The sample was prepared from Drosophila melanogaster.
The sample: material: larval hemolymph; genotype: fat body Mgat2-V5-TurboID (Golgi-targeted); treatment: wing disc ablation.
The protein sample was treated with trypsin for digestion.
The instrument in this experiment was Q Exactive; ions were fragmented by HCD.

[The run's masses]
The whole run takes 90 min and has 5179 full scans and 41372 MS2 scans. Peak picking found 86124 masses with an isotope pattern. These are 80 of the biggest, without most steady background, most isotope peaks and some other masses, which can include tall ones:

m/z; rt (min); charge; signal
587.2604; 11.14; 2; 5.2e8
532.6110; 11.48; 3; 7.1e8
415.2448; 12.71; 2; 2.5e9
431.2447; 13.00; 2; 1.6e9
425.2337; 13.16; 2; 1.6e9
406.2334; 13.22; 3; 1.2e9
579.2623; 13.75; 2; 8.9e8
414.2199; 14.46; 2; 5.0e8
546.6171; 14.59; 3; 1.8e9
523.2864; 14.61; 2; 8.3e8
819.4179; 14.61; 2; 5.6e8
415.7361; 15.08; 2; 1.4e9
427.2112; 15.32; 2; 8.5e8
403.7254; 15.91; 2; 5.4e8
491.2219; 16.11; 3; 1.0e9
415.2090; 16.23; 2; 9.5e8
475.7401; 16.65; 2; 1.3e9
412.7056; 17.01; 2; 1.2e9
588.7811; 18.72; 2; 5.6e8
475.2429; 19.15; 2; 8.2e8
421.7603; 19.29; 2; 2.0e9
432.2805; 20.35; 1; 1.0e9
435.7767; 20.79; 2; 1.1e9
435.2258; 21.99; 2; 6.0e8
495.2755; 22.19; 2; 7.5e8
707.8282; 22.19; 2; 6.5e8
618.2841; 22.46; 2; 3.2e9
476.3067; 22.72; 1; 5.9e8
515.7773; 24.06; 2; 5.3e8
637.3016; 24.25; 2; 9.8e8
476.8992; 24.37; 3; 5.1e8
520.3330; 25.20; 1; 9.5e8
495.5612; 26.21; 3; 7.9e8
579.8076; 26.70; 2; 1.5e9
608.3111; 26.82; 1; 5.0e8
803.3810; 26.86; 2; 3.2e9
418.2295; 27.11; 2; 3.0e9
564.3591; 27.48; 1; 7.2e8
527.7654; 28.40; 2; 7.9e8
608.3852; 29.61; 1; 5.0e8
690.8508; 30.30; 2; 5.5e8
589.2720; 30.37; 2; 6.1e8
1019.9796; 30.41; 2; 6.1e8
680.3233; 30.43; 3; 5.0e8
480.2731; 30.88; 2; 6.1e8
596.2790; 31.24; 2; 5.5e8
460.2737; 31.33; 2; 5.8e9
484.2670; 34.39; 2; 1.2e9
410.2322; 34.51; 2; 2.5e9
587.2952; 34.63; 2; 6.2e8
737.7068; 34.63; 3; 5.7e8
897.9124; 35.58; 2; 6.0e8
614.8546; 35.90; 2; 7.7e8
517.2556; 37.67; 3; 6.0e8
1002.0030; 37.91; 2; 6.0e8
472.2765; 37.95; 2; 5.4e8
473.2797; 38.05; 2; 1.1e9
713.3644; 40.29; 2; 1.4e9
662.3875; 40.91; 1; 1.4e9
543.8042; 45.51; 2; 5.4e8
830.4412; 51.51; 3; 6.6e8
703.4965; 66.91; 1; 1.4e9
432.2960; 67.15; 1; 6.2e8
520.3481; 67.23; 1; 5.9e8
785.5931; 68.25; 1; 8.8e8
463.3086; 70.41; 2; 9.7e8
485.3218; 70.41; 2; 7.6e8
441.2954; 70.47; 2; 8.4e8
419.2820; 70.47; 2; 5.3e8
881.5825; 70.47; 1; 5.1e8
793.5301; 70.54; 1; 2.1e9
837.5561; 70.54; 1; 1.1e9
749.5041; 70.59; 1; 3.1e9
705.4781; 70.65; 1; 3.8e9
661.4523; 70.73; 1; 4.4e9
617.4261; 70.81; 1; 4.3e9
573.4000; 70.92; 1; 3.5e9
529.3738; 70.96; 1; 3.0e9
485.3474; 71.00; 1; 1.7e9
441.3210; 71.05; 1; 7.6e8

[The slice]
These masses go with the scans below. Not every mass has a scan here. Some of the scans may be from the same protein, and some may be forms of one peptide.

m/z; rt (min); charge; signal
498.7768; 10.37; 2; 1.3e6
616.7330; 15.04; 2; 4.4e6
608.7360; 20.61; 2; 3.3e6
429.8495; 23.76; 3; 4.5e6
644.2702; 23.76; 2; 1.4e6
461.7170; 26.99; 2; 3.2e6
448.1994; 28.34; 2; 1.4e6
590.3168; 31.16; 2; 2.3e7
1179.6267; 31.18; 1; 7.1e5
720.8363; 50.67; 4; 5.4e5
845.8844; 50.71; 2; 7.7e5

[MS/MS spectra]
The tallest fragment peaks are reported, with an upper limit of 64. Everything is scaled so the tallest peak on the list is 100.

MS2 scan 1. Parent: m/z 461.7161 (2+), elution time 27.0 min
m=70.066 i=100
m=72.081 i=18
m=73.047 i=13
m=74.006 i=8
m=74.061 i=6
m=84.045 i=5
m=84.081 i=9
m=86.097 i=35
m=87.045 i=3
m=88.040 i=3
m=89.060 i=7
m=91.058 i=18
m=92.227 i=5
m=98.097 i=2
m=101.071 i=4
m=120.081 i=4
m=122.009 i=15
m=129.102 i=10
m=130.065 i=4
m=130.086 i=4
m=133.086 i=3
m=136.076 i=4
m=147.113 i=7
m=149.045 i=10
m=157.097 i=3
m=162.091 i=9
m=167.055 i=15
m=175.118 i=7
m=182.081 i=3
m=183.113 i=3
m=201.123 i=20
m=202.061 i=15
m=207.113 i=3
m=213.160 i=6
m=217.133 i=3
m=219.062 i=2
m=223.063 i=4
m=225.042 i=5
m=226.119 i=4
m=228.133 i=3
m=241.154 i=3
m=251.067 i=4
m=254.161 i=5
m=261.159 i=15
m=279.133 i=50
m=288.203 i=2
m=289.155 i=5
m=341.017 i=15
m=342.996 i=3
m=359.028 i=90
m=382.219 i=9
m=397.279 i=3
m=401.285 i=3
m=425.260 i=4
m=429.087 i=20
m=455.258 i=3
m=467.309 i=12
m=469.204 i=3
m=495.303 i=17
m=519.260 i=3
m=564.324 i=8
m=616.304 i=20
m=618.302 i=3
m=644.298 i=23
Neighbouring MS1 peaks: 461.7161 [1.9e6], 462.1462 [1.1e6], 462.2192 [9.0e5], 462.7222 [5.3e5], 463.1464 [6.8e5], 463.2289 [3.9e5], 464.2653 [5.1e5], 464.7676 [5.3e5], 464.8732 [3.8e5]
Peak annotations:
mz,ion
182.081,y1 +Y
279.133,y2 +P
254.161,b2 +RP
382.219,b3 +Q
495.303,b4 +L
644.298,b5 +C[+45.9877]
467.309,a4
616.304,a5
70.066,imm(P)
84.045,imm(Q-NH3)
86.097,imm(L/I)
101.071,imm(Q)
136.076,imm(Y)
Possible peptides: {"RPQLC[+45.9877]PY": "50%"}
From: Hemolectin, isoform A (Hml, Q9VU94), if the peptide is right

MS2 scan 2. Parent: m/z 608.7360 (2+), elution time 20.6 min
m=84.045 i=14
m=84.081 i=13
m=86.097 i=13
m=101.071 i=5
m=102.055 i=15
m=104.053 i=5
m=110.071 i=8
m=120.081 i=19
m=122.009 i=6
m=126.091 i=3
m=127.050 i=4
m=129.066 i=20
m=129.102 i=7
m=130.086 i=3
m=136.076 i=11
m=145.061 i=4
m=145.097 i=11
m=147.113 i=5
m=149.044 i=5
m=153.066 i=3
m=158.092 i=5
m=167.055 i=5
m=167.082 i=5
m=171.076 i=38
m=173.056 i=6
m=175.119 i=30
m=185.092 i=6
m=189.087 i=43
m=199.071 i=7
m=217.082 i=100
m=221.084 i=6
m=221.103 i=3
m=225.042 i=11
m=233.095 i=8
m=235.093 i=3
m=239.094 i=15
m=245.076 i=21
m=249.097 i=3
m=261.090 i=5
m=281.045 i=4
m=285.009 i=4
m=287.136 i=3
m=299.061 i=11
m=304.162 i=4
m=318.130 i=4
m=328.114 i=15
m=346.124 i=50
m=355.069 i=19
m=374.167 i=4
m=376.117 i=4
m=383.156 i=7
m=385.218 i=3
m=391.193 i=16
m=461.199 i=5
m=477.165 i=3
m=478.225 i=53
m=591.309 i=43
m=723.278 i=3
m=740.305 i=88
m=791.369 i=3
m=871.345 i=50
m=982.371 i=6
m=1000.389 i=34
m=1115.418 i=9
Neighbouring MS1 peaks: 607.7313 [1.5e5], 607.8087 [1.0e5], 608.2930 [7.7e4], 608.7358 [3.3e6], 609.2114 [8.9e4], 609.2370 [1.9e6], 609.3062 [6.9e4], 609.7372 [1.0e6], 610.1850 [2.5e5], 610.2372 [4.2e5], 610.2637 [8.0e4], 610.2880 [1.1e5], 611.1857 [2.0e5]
Peak annotations:
mz,ion
175.119,y1 +R
304.162,y2 +E
391.193,y3 +S
478.225,y4 +S
591.309,y5 +L
740.305,y6 +C[+45.9877]
871.345,y7 +M
1000.389,y8 +E
1115.418,y9 +D
217.082,b2 +TD
346.124,b3 +E
477.165,b4 +M
158.092,y1-NH3
287.136,y2-NH3
374.167,y3-NH3
461.199,y4-NH3
723.278,y6-NH3
982.371,y8-H2O
199.071,b2-H2O
328.114,b3-H2O
189.087,a2
318.130,a3
233.095,internal EM-CO
245.076,internal DE
261.090,internal EM
281.045,internal MC[+45.9877]
376.117,internal DEM
84.045,imm(E-H2O)
86.097,imm(L/I)
102.055,imm(E)
104.053,imm(M)
Possible peptides: {"TDEMC[+45.9877]LSSER": "90%"}
From: Hemolectin, isoform A (Hml, Q9VU94)

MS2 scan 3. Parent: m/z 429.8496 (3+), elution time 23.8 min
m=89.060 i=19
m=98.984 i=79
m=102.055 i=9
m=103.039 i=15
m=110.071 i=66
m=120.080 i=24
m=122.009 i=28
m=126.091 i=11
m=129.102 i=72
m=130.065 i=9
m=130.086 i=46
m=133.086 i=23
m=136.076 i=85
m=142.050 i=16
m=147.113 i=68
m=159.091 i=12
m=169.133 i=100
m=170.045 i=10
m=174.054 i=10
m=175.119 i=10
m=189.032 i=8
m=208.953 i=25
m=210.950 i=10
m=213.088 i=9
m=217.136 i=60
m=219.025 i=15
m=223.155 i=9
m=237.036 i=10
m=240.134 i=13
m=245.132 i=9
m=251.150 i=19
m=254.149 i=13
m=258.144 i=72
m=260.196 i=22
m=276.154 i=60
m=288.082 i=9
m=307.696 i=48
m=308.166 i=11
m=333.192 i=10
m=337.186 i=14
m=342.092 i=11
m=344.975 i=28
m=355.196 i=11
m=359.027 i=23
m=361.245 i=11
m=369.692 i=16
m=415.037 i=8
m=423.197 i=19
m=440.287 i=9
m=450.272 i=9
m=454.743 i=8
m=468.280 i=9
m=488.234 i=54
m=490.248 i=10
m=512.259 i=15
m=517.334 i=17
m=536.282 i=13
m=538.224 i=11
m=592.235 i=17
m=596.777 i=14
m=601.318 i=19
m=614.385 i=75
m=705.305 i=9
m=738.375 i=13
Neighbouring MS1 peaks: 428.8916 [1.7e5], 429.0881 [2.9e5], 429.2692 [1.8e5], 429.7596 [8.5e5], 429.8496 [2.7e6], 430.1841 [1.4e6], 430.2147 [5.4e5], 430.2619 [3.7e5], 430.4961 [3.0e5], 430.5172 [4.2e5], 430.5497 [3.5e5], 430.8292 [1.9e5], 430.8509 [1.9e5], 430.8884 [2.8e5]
Peak annotations:
mz,ion
147.113,y1 +K
276.154,y2 +E
488.234,y4 +PD
601.318,y5 +L
738.375,y6 +H
369.692,y6²⁺
454.743,y8²⁺ +GL
512.259,y9²⁺ +D
129.102,y1-H2O
130.086,y1-NH3
258.144,y2-H2O
122.009,a1
237.036,a2
288.082,internal DDG
423.197,internal DGLH
102.055,imm(E)
110.071,imm(H)
Possible peptides: {"C[+45.9877]DDGLHLPDEK": "90%"}
From: Hemolectin, isoform A (Hml, Q9VU94)

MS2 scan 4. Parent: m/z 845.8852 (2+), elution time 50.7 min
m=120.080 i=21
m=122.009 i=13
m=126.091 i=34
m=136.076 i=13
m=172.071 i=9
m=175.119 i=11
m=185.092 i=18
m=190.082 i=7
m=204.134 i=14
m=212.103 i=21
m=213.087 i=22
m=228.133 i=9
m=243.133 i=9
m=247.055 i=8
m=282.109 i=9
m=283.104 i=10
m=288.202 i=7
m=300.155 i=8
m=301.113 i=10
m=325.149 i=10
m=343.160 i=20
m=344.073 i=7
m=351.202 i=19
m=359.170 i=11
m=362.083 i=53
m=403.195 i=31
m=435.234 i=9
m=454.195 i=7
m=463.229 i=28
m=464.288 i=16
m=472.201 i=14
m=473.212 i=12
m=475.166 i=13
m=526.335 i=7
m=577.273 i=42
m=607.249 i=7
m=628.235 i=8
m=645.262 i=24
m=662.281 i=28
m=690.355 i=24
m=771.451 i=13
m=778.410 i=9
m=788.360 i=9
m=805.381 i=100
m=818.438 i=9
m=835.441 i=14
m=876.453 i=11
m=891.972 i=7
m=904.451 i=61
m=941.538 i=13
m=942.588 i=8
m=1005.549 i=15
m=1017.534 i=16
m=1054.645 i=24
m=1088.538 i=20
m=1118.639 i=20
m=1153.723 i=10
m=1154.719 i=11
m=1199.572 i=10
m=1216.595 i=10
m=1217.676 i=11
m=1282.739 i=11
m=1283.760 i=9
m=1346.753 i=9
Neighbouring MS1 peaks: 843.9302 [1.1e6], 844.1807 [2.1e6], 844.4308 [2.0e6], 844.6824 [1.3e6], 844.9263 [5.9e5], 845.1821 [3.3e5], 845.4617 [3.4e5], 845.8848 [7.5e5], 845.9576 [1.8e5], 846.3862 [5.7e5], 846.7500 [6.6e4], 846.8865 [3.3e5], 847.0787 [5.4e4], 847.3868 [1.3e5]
Peak annotations:
mz,ion
204.134,y2 +GK
351.202,y3 +F
464.288,y4 +L
778.410,y7 +NAE
1088.538,y9 +FY
1216.595,y10 +Q
788.360,y13²⁺ +PC[+45.9877]L
213.087,b2 +DP
362.083,b3 +C[+45.9877]
475.166,b4 +L
1199.572,y10-NH3
344.073,b3-H2O
185.092,a2
120.080,imm(F)
136.076,imm(Y)
Possible peptides: {"DPC[+45.9877]LQFYNAELFGK": "90%"}
From: Hemolectin, isoform A (Hml, Q9VU94)

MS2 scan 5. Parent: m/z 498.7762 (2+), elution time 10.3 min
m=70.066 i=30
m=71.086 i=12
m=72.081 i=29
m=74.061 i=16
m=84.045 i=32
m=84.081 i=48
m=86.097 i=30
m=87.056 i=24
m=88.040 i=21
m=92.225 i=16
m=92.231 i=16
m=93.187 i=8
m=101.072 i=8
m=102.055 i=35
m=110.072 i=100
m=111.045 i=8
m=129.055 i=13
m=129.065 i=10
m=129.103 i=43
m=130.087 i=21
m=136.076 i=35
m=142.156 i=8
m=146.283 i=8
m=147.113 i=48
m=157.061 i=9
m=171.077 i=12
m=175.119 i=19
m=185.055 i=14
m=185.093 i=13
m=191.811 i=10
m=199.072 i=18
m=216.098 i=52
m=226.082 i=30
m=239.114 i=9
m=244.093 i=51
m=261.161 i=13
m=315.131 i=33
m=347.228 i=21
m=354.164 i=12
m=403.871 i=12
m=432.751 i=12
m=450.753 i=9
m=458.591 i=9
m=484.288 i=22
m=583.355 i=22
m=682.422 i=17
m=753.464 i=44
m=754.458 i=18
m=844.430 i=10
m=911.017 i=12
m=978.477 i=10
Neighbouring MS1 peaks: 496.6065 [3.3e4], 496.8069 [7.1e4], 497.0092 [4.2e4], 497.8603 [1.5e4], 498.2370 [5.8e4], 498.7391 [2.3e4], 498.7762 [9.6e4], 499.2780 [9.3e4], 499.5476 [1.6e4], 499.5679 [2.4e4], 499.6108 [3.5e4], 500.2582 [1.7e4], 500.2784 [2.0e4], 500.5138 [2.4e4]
Peak annotations:
mz,ion
147.113,y1 +K
347.228,y3 +TV
484.288,y4 +H
583.355,y5 +V
682.422,y6 +V
753.464,y7 +A
244.093,b2 +NE
315.131,b3 +A
129.103,y1-H2O
130.087,y1-NH3
432.751,y8-H2O²⁺
226.082,b2-H2O
87.056,a1
216.098,a2
239.114,internal HT
72.081,imm(V)
74.061,imm(T)
84.045,imm(E-H2O)
84.081,imm(K-NH3)
102.055,imm(E)
110.072,imm(H)
Possible peptides: {"NEAVVHTVK": "99%"}
From: Hemolectin, isoform A (Hml, Q9VU94)

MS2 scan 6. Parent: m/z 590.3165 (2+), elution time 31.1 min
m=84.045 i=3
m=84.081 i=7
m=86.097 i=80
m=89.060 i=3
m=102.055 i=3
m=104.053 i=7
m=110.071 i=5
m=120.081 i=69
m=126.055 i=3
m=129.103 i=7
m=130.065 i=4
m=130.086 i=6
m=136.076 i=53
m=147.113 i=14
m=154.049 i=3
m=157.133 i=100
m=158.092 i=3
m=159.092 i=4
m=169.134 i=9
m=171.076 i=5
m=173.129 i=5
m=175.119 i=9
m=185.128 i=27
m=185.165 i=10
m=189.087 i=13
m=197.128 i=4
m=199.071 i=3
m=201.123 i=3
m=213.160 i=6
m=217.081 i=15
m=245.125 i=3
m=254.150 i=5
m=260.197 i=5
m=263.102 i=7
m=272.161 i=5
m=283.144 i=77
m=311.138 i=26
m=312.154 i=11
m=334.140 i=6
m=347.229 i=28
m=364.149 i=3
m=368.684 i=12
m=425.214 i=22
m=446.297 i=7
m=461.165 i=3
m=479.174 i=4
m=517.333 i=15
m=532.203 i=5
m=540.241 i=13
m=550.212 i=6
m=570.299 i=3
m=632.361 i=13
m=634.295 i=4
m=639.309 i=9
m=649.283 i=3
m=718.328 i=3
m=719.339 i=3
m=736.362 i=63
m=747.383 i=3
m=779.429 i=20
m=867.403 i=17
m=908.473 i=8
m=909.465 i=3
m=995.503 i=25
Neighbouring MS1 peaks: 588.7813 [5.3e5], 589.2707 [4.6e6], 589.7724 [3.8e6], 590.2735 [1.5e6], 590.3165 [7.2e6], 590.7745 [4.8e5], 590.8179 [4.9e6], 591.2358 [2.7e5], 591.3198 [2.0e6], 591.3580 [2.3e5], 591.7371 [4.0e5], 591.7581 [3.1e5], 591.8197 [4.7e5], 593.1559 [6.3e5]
Peak annotations:
mz,ion
147.113,y1 +K
260.197,y2 +L
347.229,y3 +S
446.297,y4 +V
517.333,y5 +A
632.361,y6 +D
779.429,y7 +F
908.473,y8 +E
995.503,y9 +S
185.128,b2 +AL
272.161,b3 +S
129.103,y1-H2O
130.086,y1-NH3
254.150,b3-H2O
157.133,a2
173.129,internal LS-CO
189.087,internal SE-CO
199.071,internal SE-H2O
201.123,internal LS
217.081,internal SE
263.102,internal FD
334.140,internal FDA
364.149,internal SEF
479.174,internal SEFD
84.045,imm(E-H2O)
84.081,imm(K-NH3)
86.097,imm(L/I)
102.055,imm(E)
120.081,imm(F)
Possible peptides: {"ALSEFDAVSLK": "99%"}
From: Hemolectin, isoform A (Hml, Q9VU94)
Further peaks fit a co-eluting peptide: FYMPVDYSR/2 at m/z 589.27, with y1 175.119, b2 311.138, y3 425.214, y4 540.241, y5 639.309, y6 736.362, y7 867.403

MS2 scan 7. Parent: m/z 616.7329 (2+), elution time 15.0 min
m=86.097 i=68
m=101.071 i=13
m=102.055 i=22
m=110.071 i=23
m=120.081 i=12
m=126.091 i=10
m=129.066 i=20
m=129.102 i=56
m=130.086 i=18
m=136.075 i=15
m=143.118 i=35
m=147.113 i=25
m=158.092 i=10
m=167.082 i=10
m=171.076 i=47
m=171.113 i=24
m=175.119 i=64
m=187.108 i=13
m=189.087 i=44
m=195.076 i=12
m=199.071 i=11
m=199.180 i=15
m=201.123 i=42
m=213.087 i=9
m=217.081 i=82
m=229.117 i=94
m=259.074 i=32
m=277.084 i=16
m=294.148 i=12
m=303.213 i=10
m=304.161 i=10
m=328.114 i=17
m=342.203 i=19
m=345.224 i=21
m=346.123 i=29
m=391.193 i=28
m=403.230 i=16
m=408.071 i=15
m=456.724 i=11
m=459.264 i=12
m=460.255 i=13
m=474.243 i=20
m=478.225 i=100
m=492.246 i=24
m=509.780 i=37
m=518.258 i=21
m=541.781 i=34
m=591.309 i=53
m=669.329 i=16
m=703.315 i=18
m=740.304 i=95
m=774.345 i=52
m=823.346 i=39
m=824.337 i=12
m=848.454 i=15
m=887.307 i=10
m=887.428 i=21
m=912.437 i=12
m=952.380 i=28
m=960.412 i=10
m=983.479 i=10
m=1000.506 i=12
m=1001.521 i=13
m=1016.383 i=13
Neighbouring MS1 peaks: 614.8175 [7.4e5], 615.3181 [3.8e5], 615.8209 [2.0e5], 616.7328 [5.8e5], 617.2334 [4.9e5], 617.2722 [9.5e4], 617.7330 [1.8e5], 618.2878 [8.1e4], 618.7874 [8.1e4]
Against scan 2, the neutral mass is about 15.99 Da heavier. Recurring here: scan 2's b2, b3, y1, y2, y3, y4, y5 and y6. Shifted by that mass: scan 2's y8 to 1016.383.
Peak annotations:
mz,ion
175.119,y1 +R
304.161,y2 +E
391.193,y3 +S
478.225,y4 +S
591.309,y5 +L
740.304,y6 +C[+45.9877]
1016.383,y8 +EM[+15.9949]
217.081,b2 +TD
346.123,b3 +E
158.092,y1-NH3
823.346,y7-CH4SO
952.380,y8-CH4SO
199.071,b2-H2O
328.114,b3-H2O
189.087,a2
86.097,imm(L/I)
102.055,imm(E)
Possible peptides: {"TDEM[+15.9949]C[+45.9877]LSSER": "90%"}
From: Hemolectin, isoform A (Hml, Q9VU94)

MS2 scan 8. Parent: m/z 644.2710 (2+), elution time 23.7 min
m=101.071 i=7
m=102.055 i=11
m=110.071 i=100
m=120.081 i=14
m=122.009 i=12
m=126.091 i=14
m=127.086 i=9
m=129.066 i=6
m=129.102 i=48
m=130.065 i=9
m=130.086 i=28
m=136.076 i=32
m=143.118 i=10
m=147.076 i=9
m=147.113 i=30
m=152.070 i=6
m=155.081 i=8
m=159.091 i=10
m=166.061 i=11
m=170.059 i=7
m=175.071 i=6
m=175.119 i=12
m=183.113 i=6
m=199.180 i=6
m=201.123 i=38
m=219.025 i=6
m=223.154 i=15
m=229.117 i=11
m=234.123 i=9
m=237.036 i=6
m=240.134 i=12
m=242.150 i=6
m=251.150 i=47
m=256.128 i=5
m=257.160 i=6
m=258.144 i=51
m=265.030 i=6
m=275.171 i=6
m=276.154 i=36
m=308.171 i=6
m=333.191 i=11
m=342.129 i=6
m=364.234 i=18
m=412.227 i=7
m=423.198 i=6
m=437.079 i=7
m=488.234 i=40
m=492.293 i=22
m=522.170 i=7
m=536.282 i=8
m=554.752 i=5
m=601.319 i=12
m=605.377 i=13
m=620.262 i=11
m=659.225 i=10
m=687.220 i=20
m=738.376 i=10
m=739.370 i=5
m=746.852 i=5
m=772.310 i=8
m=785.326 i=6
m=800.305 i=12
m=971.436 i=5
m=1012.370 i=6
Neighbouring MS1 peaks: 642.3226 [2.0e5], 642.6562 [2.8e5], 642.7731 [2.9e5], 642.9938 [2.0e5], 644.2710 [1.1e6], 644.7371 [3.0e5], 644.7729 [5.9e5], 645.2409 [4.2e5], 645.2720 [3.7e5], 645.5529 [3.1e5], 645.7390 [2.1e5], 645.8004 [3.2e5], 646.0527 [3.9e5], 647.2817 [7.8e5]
Same neutral mass as scan 3, at another charge and at about the same time. Shared peaks include that scan's y1, y2, y4, y5 and y6.
Peak annotations:
mz,ion
147.113,y1 +K
276.154,y2 +E
488.234,y4 +PD
601.319,y5 +L
738.376,y6 +H
265.030,b2 +C[+45.9877]D
437.079,b4 +DG
687.220,b6 +LH
800.305,b7 +L
129.102,y1-H2O
130.086,y1-NH3
258.144,y2-H2O
122.009,a1
237.036,a2
659.225,a6
772.310,a7
223.154,internal LH-CO
251.150,internal LH
308.171,internal GLH
342.129,internal PDE
364.234,internal LHL
423.198,internal DGLH
102.055,imm(E)
110.071,imm(H)
Possible peptides: {"C[+45.9877]DDGLHLPDEK": "90%"}
From: Hemolectin, isoform A (Hml, Q9VU94)

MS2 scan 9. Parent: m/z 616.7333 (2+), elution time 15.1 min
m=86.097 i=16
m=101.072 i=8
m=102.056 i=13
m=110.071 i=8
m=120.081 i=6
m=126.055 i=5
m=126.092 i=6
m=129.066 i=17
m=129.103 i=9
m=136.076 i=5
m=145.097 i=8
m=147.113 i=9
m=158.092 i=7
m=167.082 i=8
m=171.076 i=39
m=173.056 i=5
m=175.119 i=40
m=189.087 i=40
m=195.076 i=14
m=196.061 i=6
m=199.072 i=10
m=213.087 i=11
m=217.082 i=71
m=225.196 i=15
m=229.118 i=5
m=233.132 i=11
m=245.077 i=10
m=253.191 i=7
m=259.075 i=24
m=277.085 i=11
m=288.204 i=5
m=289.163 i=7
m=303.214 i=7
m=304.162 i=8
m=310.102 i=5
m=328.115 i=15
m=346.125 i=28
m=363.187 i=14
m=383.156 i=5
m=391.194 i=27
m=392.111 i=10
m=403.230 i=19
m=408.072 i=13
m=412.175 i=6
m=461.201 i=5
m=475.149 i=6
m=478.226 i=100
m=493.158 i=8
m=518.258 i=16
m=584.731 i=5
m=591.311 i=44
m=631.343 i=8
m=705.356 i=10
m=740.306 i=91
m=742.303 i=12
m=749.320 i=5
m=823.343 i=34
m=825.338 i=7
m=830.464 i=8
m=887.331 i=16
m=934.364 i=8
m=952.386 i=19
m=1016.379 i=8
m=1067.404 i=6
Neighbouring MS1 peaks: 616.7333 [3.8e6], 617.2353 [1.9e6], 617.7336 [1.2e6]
The same precursor as scan 7 and at about the same time. The peaks in common include that scan's b3, y1, y2, y3, y4, y5, y6 and y8.
Peak annotations:
mz,ion
175.119,y1 +R
304.162,y2 +E
391.194,y3 +S
478.226,y4 +S
591.311,y5 +L
740.306,y6 +C[+45.9877]
1016.379,y8 +EM[+15.9949]
217.082,b2 +TD
346.125,b3 +E
493.158,b4 +M[+15.9949]
158.092,y1-NH3
461.201,y4-NH3
823.343,y7-CH4SO
952.386,y8-CH4SO
199.072,b2-H2O
328.115,b3-H2O
475.149,b4-H2O
189.087,a2
584.731,prec-CH4SO²⁺
245.077,internal DE
259.075,internal EM[+15.9949]-H2O
277.085,internal EM[+15.9949]
392.111,internal DEM[+15.9949]
86.097,imm(L/I)
102.056,imm(E)
Possible peptides: {"TDEM[+15.9949]C[+45.9877]LSSER": "90%"}
From: Hemolectin, isoform A (Hml, Q9VU94)

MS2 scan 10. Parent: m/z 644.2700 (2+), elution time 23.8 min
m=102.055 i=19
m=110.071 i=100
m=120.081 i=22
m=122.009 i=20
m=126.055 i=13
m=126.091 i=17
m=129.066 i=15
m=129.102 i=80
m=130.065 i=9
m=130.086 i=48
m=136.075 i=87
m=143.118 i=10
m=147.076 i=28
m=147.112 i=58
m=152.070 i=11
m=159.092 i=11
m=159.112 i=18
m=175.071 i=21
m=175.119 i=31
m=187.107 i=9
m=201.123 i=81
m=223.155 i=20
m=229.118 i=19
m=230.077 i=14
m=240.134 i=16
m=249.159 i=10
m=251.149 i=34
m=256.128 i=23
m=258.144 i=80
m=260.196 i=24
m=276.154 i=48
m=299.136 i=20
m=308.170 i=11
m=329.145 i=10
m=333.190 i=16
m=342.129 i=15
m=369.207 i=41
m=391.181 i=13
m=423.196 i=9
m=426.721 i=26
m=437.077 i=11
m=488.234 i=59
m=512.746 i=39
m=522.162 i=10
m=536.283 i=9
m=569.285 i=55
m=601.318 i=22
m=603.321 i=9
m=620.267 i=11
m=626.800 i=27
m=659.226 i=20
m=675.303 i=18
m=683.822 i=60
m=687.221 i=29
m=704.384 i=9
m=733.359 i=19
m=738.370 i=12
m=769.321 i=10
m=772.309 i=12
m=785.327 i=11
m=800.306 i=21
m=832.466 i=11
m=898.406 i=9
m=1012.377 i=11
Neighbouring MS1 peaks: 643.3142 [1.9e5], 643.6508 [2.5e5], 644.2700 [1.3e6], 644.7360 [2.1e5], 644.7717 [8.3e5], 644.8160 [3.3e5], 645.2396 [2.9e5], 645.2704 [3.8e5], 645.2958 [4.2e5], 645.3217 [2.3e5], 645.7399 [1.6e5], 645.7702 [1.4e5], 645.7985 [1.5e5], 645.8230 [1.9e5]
Same neutral mass as scan 3, at another charge and at about the same time. The peaks in common include scan 3's y1, y2, y4, y5 and y6.
Peak annotations:
mz,ion
147.112,y1 +K
276.154,y2 +E
391.181,y3 +D
488.234,y4 +P
601.318,y5 +L
738.370,y6 +H
437.077,b4
687.221,b6 +LH
800.306,b7 +L
1012.377,b9 +PD
129.102,y1-H2O
130.086,y1-NH3
258.144,y2-H2O
122.009,a1
659.226,a6
772.309,a7
308.170,internal GLH
342.129,internal PDE
423.196,internal DGLH
102.055,imm(E)
110.071,imm(H)
Possible peptides: {"C[+45.9877]DDGLHLPDEK": "90%"}
From: Hemolectin, isoform A (Hml, Q9VU94)

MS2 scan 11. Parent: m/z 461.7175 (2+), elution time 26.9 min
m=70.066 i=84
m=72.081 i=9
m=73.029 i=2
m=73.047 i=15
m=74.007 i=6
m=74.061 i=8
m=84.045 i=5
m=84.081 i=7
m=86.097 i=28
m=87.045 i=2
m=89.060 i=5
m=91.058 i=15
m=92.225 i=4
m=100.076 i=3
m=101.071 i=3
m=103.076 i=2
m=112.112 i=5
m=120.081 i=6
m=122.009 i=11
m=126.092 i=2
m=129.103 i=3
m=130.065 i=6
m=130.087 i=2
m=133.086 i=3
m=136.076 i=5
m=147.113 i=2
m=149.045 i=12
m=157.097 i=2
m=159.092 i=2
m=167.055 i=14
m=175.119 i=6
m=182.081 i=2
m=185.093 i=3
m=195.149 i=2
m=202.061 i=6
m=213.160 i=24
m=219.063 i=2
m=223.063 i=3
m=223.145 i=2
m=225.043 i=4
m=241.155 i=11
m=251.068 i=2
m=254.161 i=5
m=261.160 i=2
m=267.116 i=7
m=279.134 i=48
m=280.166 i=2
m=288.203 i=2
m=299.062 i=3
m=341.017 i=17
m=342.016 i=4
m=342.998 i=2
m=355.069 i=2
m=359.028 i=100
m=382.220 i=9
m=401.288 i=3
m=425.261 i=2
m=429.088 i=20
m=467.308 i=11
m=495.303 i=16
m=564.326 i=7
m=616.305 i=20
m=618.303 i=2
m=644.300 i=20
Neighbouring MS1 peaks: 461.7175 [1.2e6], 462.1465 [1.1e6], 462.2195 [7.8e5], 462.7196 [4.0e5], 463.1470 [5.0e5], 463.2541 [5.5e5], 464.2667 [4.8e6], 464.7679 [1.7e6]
Peak annotations:
mz,ion
182.081,y1 +Y
279.134,y2 +P
254.161,b2 +RP
382.220,b3 +Q
495.303,b4 +L
644.300,b5 +C[+45.9877]
467.308,a4
616.305,a5
70.066,imm(P)
84.045,imm(Q-NH3)
86.097,imm(L/I)
101.071,imm(Q)
136.076,imm(Y)
Possible peptides: {"RPQLC[+45.9877]PY": "50%"}
From: Hemolectin, isoform A (Hml, Q9VU94), if the peptide is right

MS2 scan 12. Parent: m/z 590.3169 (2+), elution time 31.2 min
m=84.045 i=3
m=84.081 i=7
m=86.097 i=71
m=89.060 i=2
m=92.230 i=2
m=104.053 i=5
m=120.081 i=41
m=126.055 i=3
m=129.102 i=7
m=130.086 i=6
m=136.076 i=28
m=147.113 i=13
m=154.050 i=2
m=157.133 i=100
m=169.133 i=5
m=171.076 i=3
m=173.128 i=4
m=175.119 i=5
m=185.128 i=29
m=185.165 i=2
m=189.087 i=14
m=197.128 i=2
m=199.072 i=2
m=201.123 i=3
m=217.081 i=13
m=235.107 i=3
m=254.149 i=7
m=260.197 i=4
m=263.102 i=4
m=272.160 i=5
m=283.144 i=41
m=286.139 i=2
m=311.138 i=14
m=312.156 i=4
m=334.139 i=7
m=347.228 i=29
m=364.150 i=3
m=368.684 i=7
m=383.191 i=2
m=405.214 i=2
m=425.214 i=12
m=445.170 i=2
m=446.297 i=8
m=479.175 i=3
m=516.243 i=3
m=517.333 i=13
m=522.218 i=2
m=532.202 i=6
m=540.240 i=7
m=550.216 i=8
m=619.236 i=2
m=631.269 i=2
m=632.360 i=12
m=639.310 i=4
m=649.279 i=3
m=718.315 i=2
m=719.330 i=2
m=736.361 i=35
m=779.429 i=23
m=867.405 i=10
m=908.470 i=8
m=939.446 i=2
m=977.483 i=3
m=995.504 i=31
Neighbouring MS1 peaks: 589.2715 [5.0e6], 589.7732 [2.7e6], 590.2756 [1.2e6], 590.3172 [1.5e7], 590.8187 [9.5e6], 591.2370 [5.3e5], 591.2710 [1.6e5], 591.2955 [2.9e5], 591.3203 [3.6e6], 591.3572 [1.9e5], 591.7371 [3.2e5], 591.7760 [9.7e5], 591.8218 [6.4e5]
The same precursor as scan 6 and at about the same time. The peaks in common include scan 6's y2, y3, y4, y5, y6, y7, y8 and y9.
Peak annotations:
mz,ion
147.113,y1 +K
260.197,y2 +L
347.228,y3 +S
446.297,y4 +V
517.333,y5 +A
632.360,y6 +D
779.429,y7 +F
908.470,y8 +E
995.504,y9 +S
185.128,b2 +AL
272.160,b3 +S
129.102,y1-H2O
130.086,y1-NH3
254.149,b3-H2O
383.191,b4-H2O
157.133,a2
173.128,internal LS-CO
189.087,internal SE-CO
199.072,internal SE-H2O
201.123,internal LS
217.081,internal SE
235.107,internal FD-CO
263.102,internal FD
286.139,internal DAV
334.139,internal FDA
364.150,internal SEF
479.175,internal SEFD
84.045,imm(E-H2O)
84.081,imm(K-NH3)
86.097,imm(L/I)
120.081,imm(F)
Possible peptides: {"ALSEFDAVSLK": "99%"}
From: Hemolectin, isoform A (Hml, Q9VU94)
Further peaks fit a co-eluting peptide: FYMPVDYSR/2 at m/z 589.27, with y1 175.119, b2 311.138, y3 425.214, y4 540.240, y5 639.310, y6 736.361, y7 867.405

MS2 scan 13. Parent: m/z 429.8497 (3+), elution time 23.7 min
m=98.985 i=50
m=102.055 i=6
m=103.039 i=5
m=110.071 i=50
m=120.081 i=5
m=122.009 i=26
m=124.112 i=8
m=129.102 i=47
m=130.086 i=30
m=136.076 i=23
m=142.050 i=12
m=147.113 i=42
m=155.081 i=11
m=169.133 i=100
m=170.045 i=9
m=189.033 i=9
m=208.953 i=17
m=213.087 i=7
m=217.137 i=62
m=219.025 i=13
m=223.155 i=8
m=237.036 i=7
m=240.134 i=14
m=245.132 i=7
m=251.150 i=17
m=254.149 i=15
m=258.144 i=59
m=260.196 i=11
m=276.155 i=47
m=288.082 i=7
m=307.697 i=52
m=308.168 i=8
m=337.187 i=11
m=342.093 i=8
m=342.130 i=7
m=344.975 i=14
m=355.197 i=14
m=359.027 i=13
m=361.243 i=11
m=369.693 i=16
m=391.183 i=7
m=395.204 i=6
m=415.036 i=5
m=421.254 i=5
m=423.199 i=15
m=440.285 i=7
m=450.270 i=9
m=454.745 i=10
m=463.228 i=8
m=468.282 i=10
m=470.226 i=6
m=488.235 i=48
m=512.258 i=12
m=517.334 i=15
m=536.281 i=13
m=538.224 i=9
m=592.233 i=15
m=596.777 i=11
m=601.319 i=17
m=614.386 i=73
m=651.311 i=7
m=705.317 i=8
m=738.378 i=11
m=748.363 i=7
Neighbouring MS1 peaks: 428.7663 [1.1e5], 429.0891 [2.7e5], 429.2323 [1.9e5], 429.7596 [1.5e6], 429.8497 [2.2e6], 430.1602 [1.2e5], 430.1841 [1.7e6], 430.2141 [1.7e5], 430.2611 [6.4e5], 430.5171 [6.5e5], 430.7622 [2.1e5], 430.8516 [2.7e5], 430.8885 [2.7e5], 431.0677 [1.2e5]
The same neutral mass as scan 8, at another charge and at about the same time. Shared peaks include that scan's y1, y2, y4, y5 and y6.
Peak annotations:
mz,ion
147.113,y1 +K
276.155,y2 +E
391.183,y3 +D
488.235,y4 +P
601.319,y5 +L
738.378,y6 +H
369.693,y6²⁺
454.745,y8²⁺ +GL
512.258,y9²⁺ +D
129.102,y1-H2O
130.086,y1-NH3
258.144,y2-H2O
470.226,y4-H2O
122.009,a1
237.036,a2
288.082,internal DDG
342.130,internal PDE
421.254,internal GLHL
423.199,internal DGLH
463.228,internal HLPD
102.055,imm(E)
110.071,imm(H)
Possible peptides: {"C[+45.9877]DDGLHLPDEK": "90%"}
From: Hemolectin, isoform A (Hml, Q9VU94)

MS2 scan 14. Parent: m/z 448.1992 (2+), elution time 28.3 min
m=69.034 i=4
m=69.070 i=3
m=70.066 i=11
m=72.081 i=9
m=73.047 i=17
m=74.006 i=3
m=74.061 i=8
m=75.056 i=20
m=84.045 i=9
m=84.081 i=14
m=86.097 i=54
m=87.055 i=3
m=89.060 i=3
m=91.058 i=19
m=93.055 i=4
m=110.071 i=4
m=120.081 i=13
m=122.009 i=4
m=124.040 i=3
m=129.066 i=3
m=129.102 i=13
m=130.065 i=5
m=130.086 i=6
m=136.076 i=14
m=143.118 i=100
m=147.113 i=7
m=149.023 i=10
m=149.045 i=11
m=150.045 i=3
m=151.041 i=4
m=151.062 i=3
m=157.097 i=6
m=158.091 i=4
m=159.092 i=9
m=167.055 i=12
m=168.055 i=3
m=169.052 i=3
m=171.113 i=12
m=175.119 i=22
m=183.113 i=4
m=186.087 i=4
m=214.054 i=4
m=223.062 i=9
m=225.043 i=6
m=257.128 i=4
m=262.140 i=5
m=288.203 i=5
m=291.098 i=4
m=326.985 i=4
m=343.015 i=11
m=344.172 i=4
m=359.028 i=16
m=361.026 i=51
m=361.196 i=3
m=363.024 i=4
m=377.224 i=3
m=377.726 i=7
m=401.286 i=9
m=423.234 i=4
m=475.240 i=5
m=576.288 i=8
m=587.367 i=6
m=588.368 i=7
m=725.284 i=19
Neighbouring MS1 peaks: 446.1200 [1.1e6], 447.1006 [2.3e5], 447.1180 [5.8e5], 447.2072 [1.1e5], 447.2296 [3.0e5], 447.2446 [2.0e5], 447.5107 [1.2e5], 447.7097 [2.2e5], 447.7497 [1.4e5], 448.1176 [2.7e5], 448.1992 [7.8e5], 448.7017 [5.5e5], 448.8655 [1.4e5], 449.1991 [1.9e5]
Peak annotations:
mz,ion
175.119,y1 +R
361.196,y2 +W
475.240,y3 +N
576.288,y4 +T
725.284,y5 +C[+45.9877]
171.113,b2 +GI
158.091,y1-NH3
344.172,y2-NH3
143.118,a2
74.061,imm(T)
86.097,imm(L/I)
87.055,imm(N)
159.092,imm(W)
Possible peptides: {"GIC[+45.9877]TNWR": "85%"}
From: Hemolectin, isoform A (Hml, Q9VU94)

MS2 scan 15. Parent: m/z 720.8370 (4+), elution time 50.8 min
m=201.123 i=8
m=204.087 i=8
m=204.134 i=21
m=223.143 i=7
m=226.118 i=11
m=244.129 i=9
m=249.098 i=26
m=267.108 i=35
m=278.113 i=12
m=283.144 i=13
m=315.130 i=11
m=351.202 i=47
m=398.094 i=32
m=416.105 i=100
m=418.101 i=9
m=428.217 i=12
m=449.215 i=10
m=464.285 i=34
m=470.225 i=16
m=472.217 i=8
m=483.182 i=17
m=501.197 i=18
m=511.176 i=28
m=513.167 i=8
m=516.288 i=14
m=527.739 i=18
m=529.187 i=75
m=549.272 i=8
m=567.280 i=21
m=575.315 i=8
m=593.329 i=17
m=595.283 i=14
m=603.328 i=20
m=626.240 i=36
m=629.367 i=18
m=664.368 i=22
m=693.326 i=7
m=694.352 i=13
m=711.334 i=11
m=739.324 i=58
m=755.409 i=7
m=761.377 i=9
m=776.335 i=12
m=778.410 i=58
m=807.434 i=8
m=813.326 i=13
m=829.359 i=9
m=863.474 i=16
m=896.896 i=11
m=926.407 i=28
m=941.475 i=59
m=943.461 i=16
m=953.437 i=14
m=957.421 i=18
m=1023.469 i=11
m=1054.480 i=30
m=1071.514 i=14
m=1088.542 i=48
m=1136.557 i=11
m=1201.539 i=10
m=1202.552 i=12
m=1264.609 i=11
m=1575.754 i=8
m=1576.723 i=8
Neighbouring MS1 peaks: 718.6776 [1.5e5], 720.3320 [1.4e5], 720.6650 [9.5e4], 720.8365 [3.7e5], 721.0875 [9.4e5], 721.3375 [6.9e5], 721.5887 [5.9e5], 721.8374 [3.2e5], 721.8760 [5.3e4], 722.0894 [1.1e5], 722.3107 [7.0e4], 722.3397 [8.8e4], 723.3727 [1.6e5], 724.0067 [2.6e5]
Relative to scan 4, this peptide measures about 1189.56 Da heavier. The peaks in common include scan 4's y2, y3, y4, y7 and y9.
Peak annotations:
mz,ion
204.134,y2 +GK
351.202,y3 +F
464.285,y4 +L
593.329,y5 +E
664.368,y6 +A
778.410,y7 +N
941.475,y8 +Y
1088.542,y9 +F
1575.754,y13
1071.514,y18²⁺
267.108,b2 +EH
416.105,b3 +C[+45.9877]
529.187,b4 +I
626.240,b5 +P
739.324,b6 +L
776.335,b13²⁺
896.896,b15²⁺ +LQ
575.315,y5-H2O
761.377,y7-NH3
249.098,b2-H2O
398.094,b3-H2O
511.176,b4-H2O
501.197,a4
711.334,a6
244.129,internal KD
278.113,internal YN
315.130,internal NAE
428.217,internal NAEL
470.225,internal PEKD
567.280,internal PPEKD
Possible peptides: {"EHC[+45.9877]IPLPPEKDPC[+45.9877]LQFYNAELFGK": "90%"}
From: Hemolectin, isoform A (Hml, Q9VU94)

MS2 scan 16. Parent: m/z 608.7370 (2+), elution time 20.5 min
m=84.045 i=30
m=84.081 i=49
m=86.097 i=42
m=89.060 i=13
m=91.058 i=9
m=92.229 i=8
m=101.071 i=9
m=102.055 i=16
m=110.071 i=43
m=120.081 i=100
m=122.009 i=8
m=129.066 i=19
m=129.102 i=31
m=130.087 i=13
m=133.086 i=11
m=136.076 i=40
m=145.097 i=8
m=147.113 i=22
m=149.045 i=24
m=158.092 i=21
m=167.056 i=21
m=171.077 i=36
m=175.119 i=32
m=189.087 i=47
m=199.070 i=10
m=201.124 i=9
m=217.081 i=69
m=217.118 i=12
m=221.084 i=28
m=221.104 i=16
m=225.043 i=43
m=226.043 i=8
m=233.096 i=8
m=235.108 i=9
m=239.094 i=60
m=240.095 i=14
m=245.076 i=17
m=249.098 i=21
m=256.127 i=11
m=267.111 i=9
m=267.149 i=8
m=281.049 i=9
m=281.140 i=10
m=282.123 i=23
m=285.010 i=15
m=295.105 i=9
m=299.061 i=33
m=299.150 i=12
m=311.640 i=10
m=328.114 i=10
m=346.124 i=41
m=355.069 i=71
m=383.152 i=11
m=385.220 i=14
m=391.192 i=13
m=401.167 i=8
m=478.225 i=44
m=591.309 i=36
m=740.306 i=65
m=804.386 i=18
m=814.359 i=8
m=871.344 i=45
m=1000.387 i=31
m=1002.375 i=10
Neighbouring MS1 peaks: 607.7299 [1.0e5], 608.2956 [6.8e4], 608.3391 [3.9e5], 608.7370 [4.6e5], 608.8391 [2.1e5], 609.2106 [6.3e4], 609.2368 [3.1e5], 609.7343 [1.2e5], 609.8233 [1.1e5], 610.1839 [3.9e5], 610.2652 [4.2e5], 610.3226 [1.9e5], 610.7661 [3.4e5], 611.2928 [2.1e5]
Same precursor as scan 2 and at about the same time. Recurring here: scan 2's b3, y1, y3, y4, y5, y6, y7 and y8.
Peak annotations:
mz,ion
175.119,y1 +R
391.192,y3 +SE
478.225,y4 +S
591.309,y5 +L
740.306,y6 +C[+45.9877]
871.344,y7 +M
1000.387,y8 +E
217.081,b2 +TD
346.124,b3 +E
158.092,y1-NH3
199.070,b2-H2O
328.114,b3-H2O
189.087,a2
84.045,imm(E-H2O)
86.097,imm(L/I)
102.055,imm(E)
Possible peptides: {"TDEMC[+45.9877]LSSER": "90%"}
From: Hemolectin, isoform A (Hml, Q9VU94)

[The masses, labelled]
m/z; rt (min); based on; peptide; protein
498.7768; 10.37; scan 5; NEAVVHTVK; Hml
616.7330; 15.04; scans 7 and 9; TDEM[+15.9949]C[+45.9877]LSSER; Hml
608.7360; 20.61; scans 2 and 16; TDEMC[+45.9877]LSSER; Hml
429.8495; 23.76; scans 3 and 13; C[+45.9877]DDGLHLPDEK; Hml
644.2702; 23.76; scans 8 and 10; C[+45.9877]DDGLHLPDEK; Hml
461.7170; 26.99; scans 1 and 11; RPQLC[+45.9877]PY (uncertain); Hml, if the peptide is right
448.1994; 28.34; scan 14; GIC[+45.9877]TNWR; Hml
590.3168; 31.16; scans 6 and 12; ALSEFDAVSLK; Hml
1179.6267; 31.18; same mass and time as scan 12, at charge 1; ALSEFDAVSLK; Hml
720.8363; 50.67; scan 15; EHC[+45.9877]IPLPPEKDPC[+45.9877]LQFYNAELFGK; Hml
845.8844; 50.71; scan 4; DPC[+45.9877]LQFYNAELFGK; Hml

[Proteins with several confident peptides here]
- Scans 2, 3, 4, 5, 6, 7, 8, 9, 10, 12, 13, 14, 15 and 16: 7 peptides of Hemolectin, isoform A (Hml, Q9VU94). These scans cover residues 3236-3259, 3302-3308, 3337-3366 and 3392-3402 of its 3843 residues. Scans 1 and 11 may belong here too.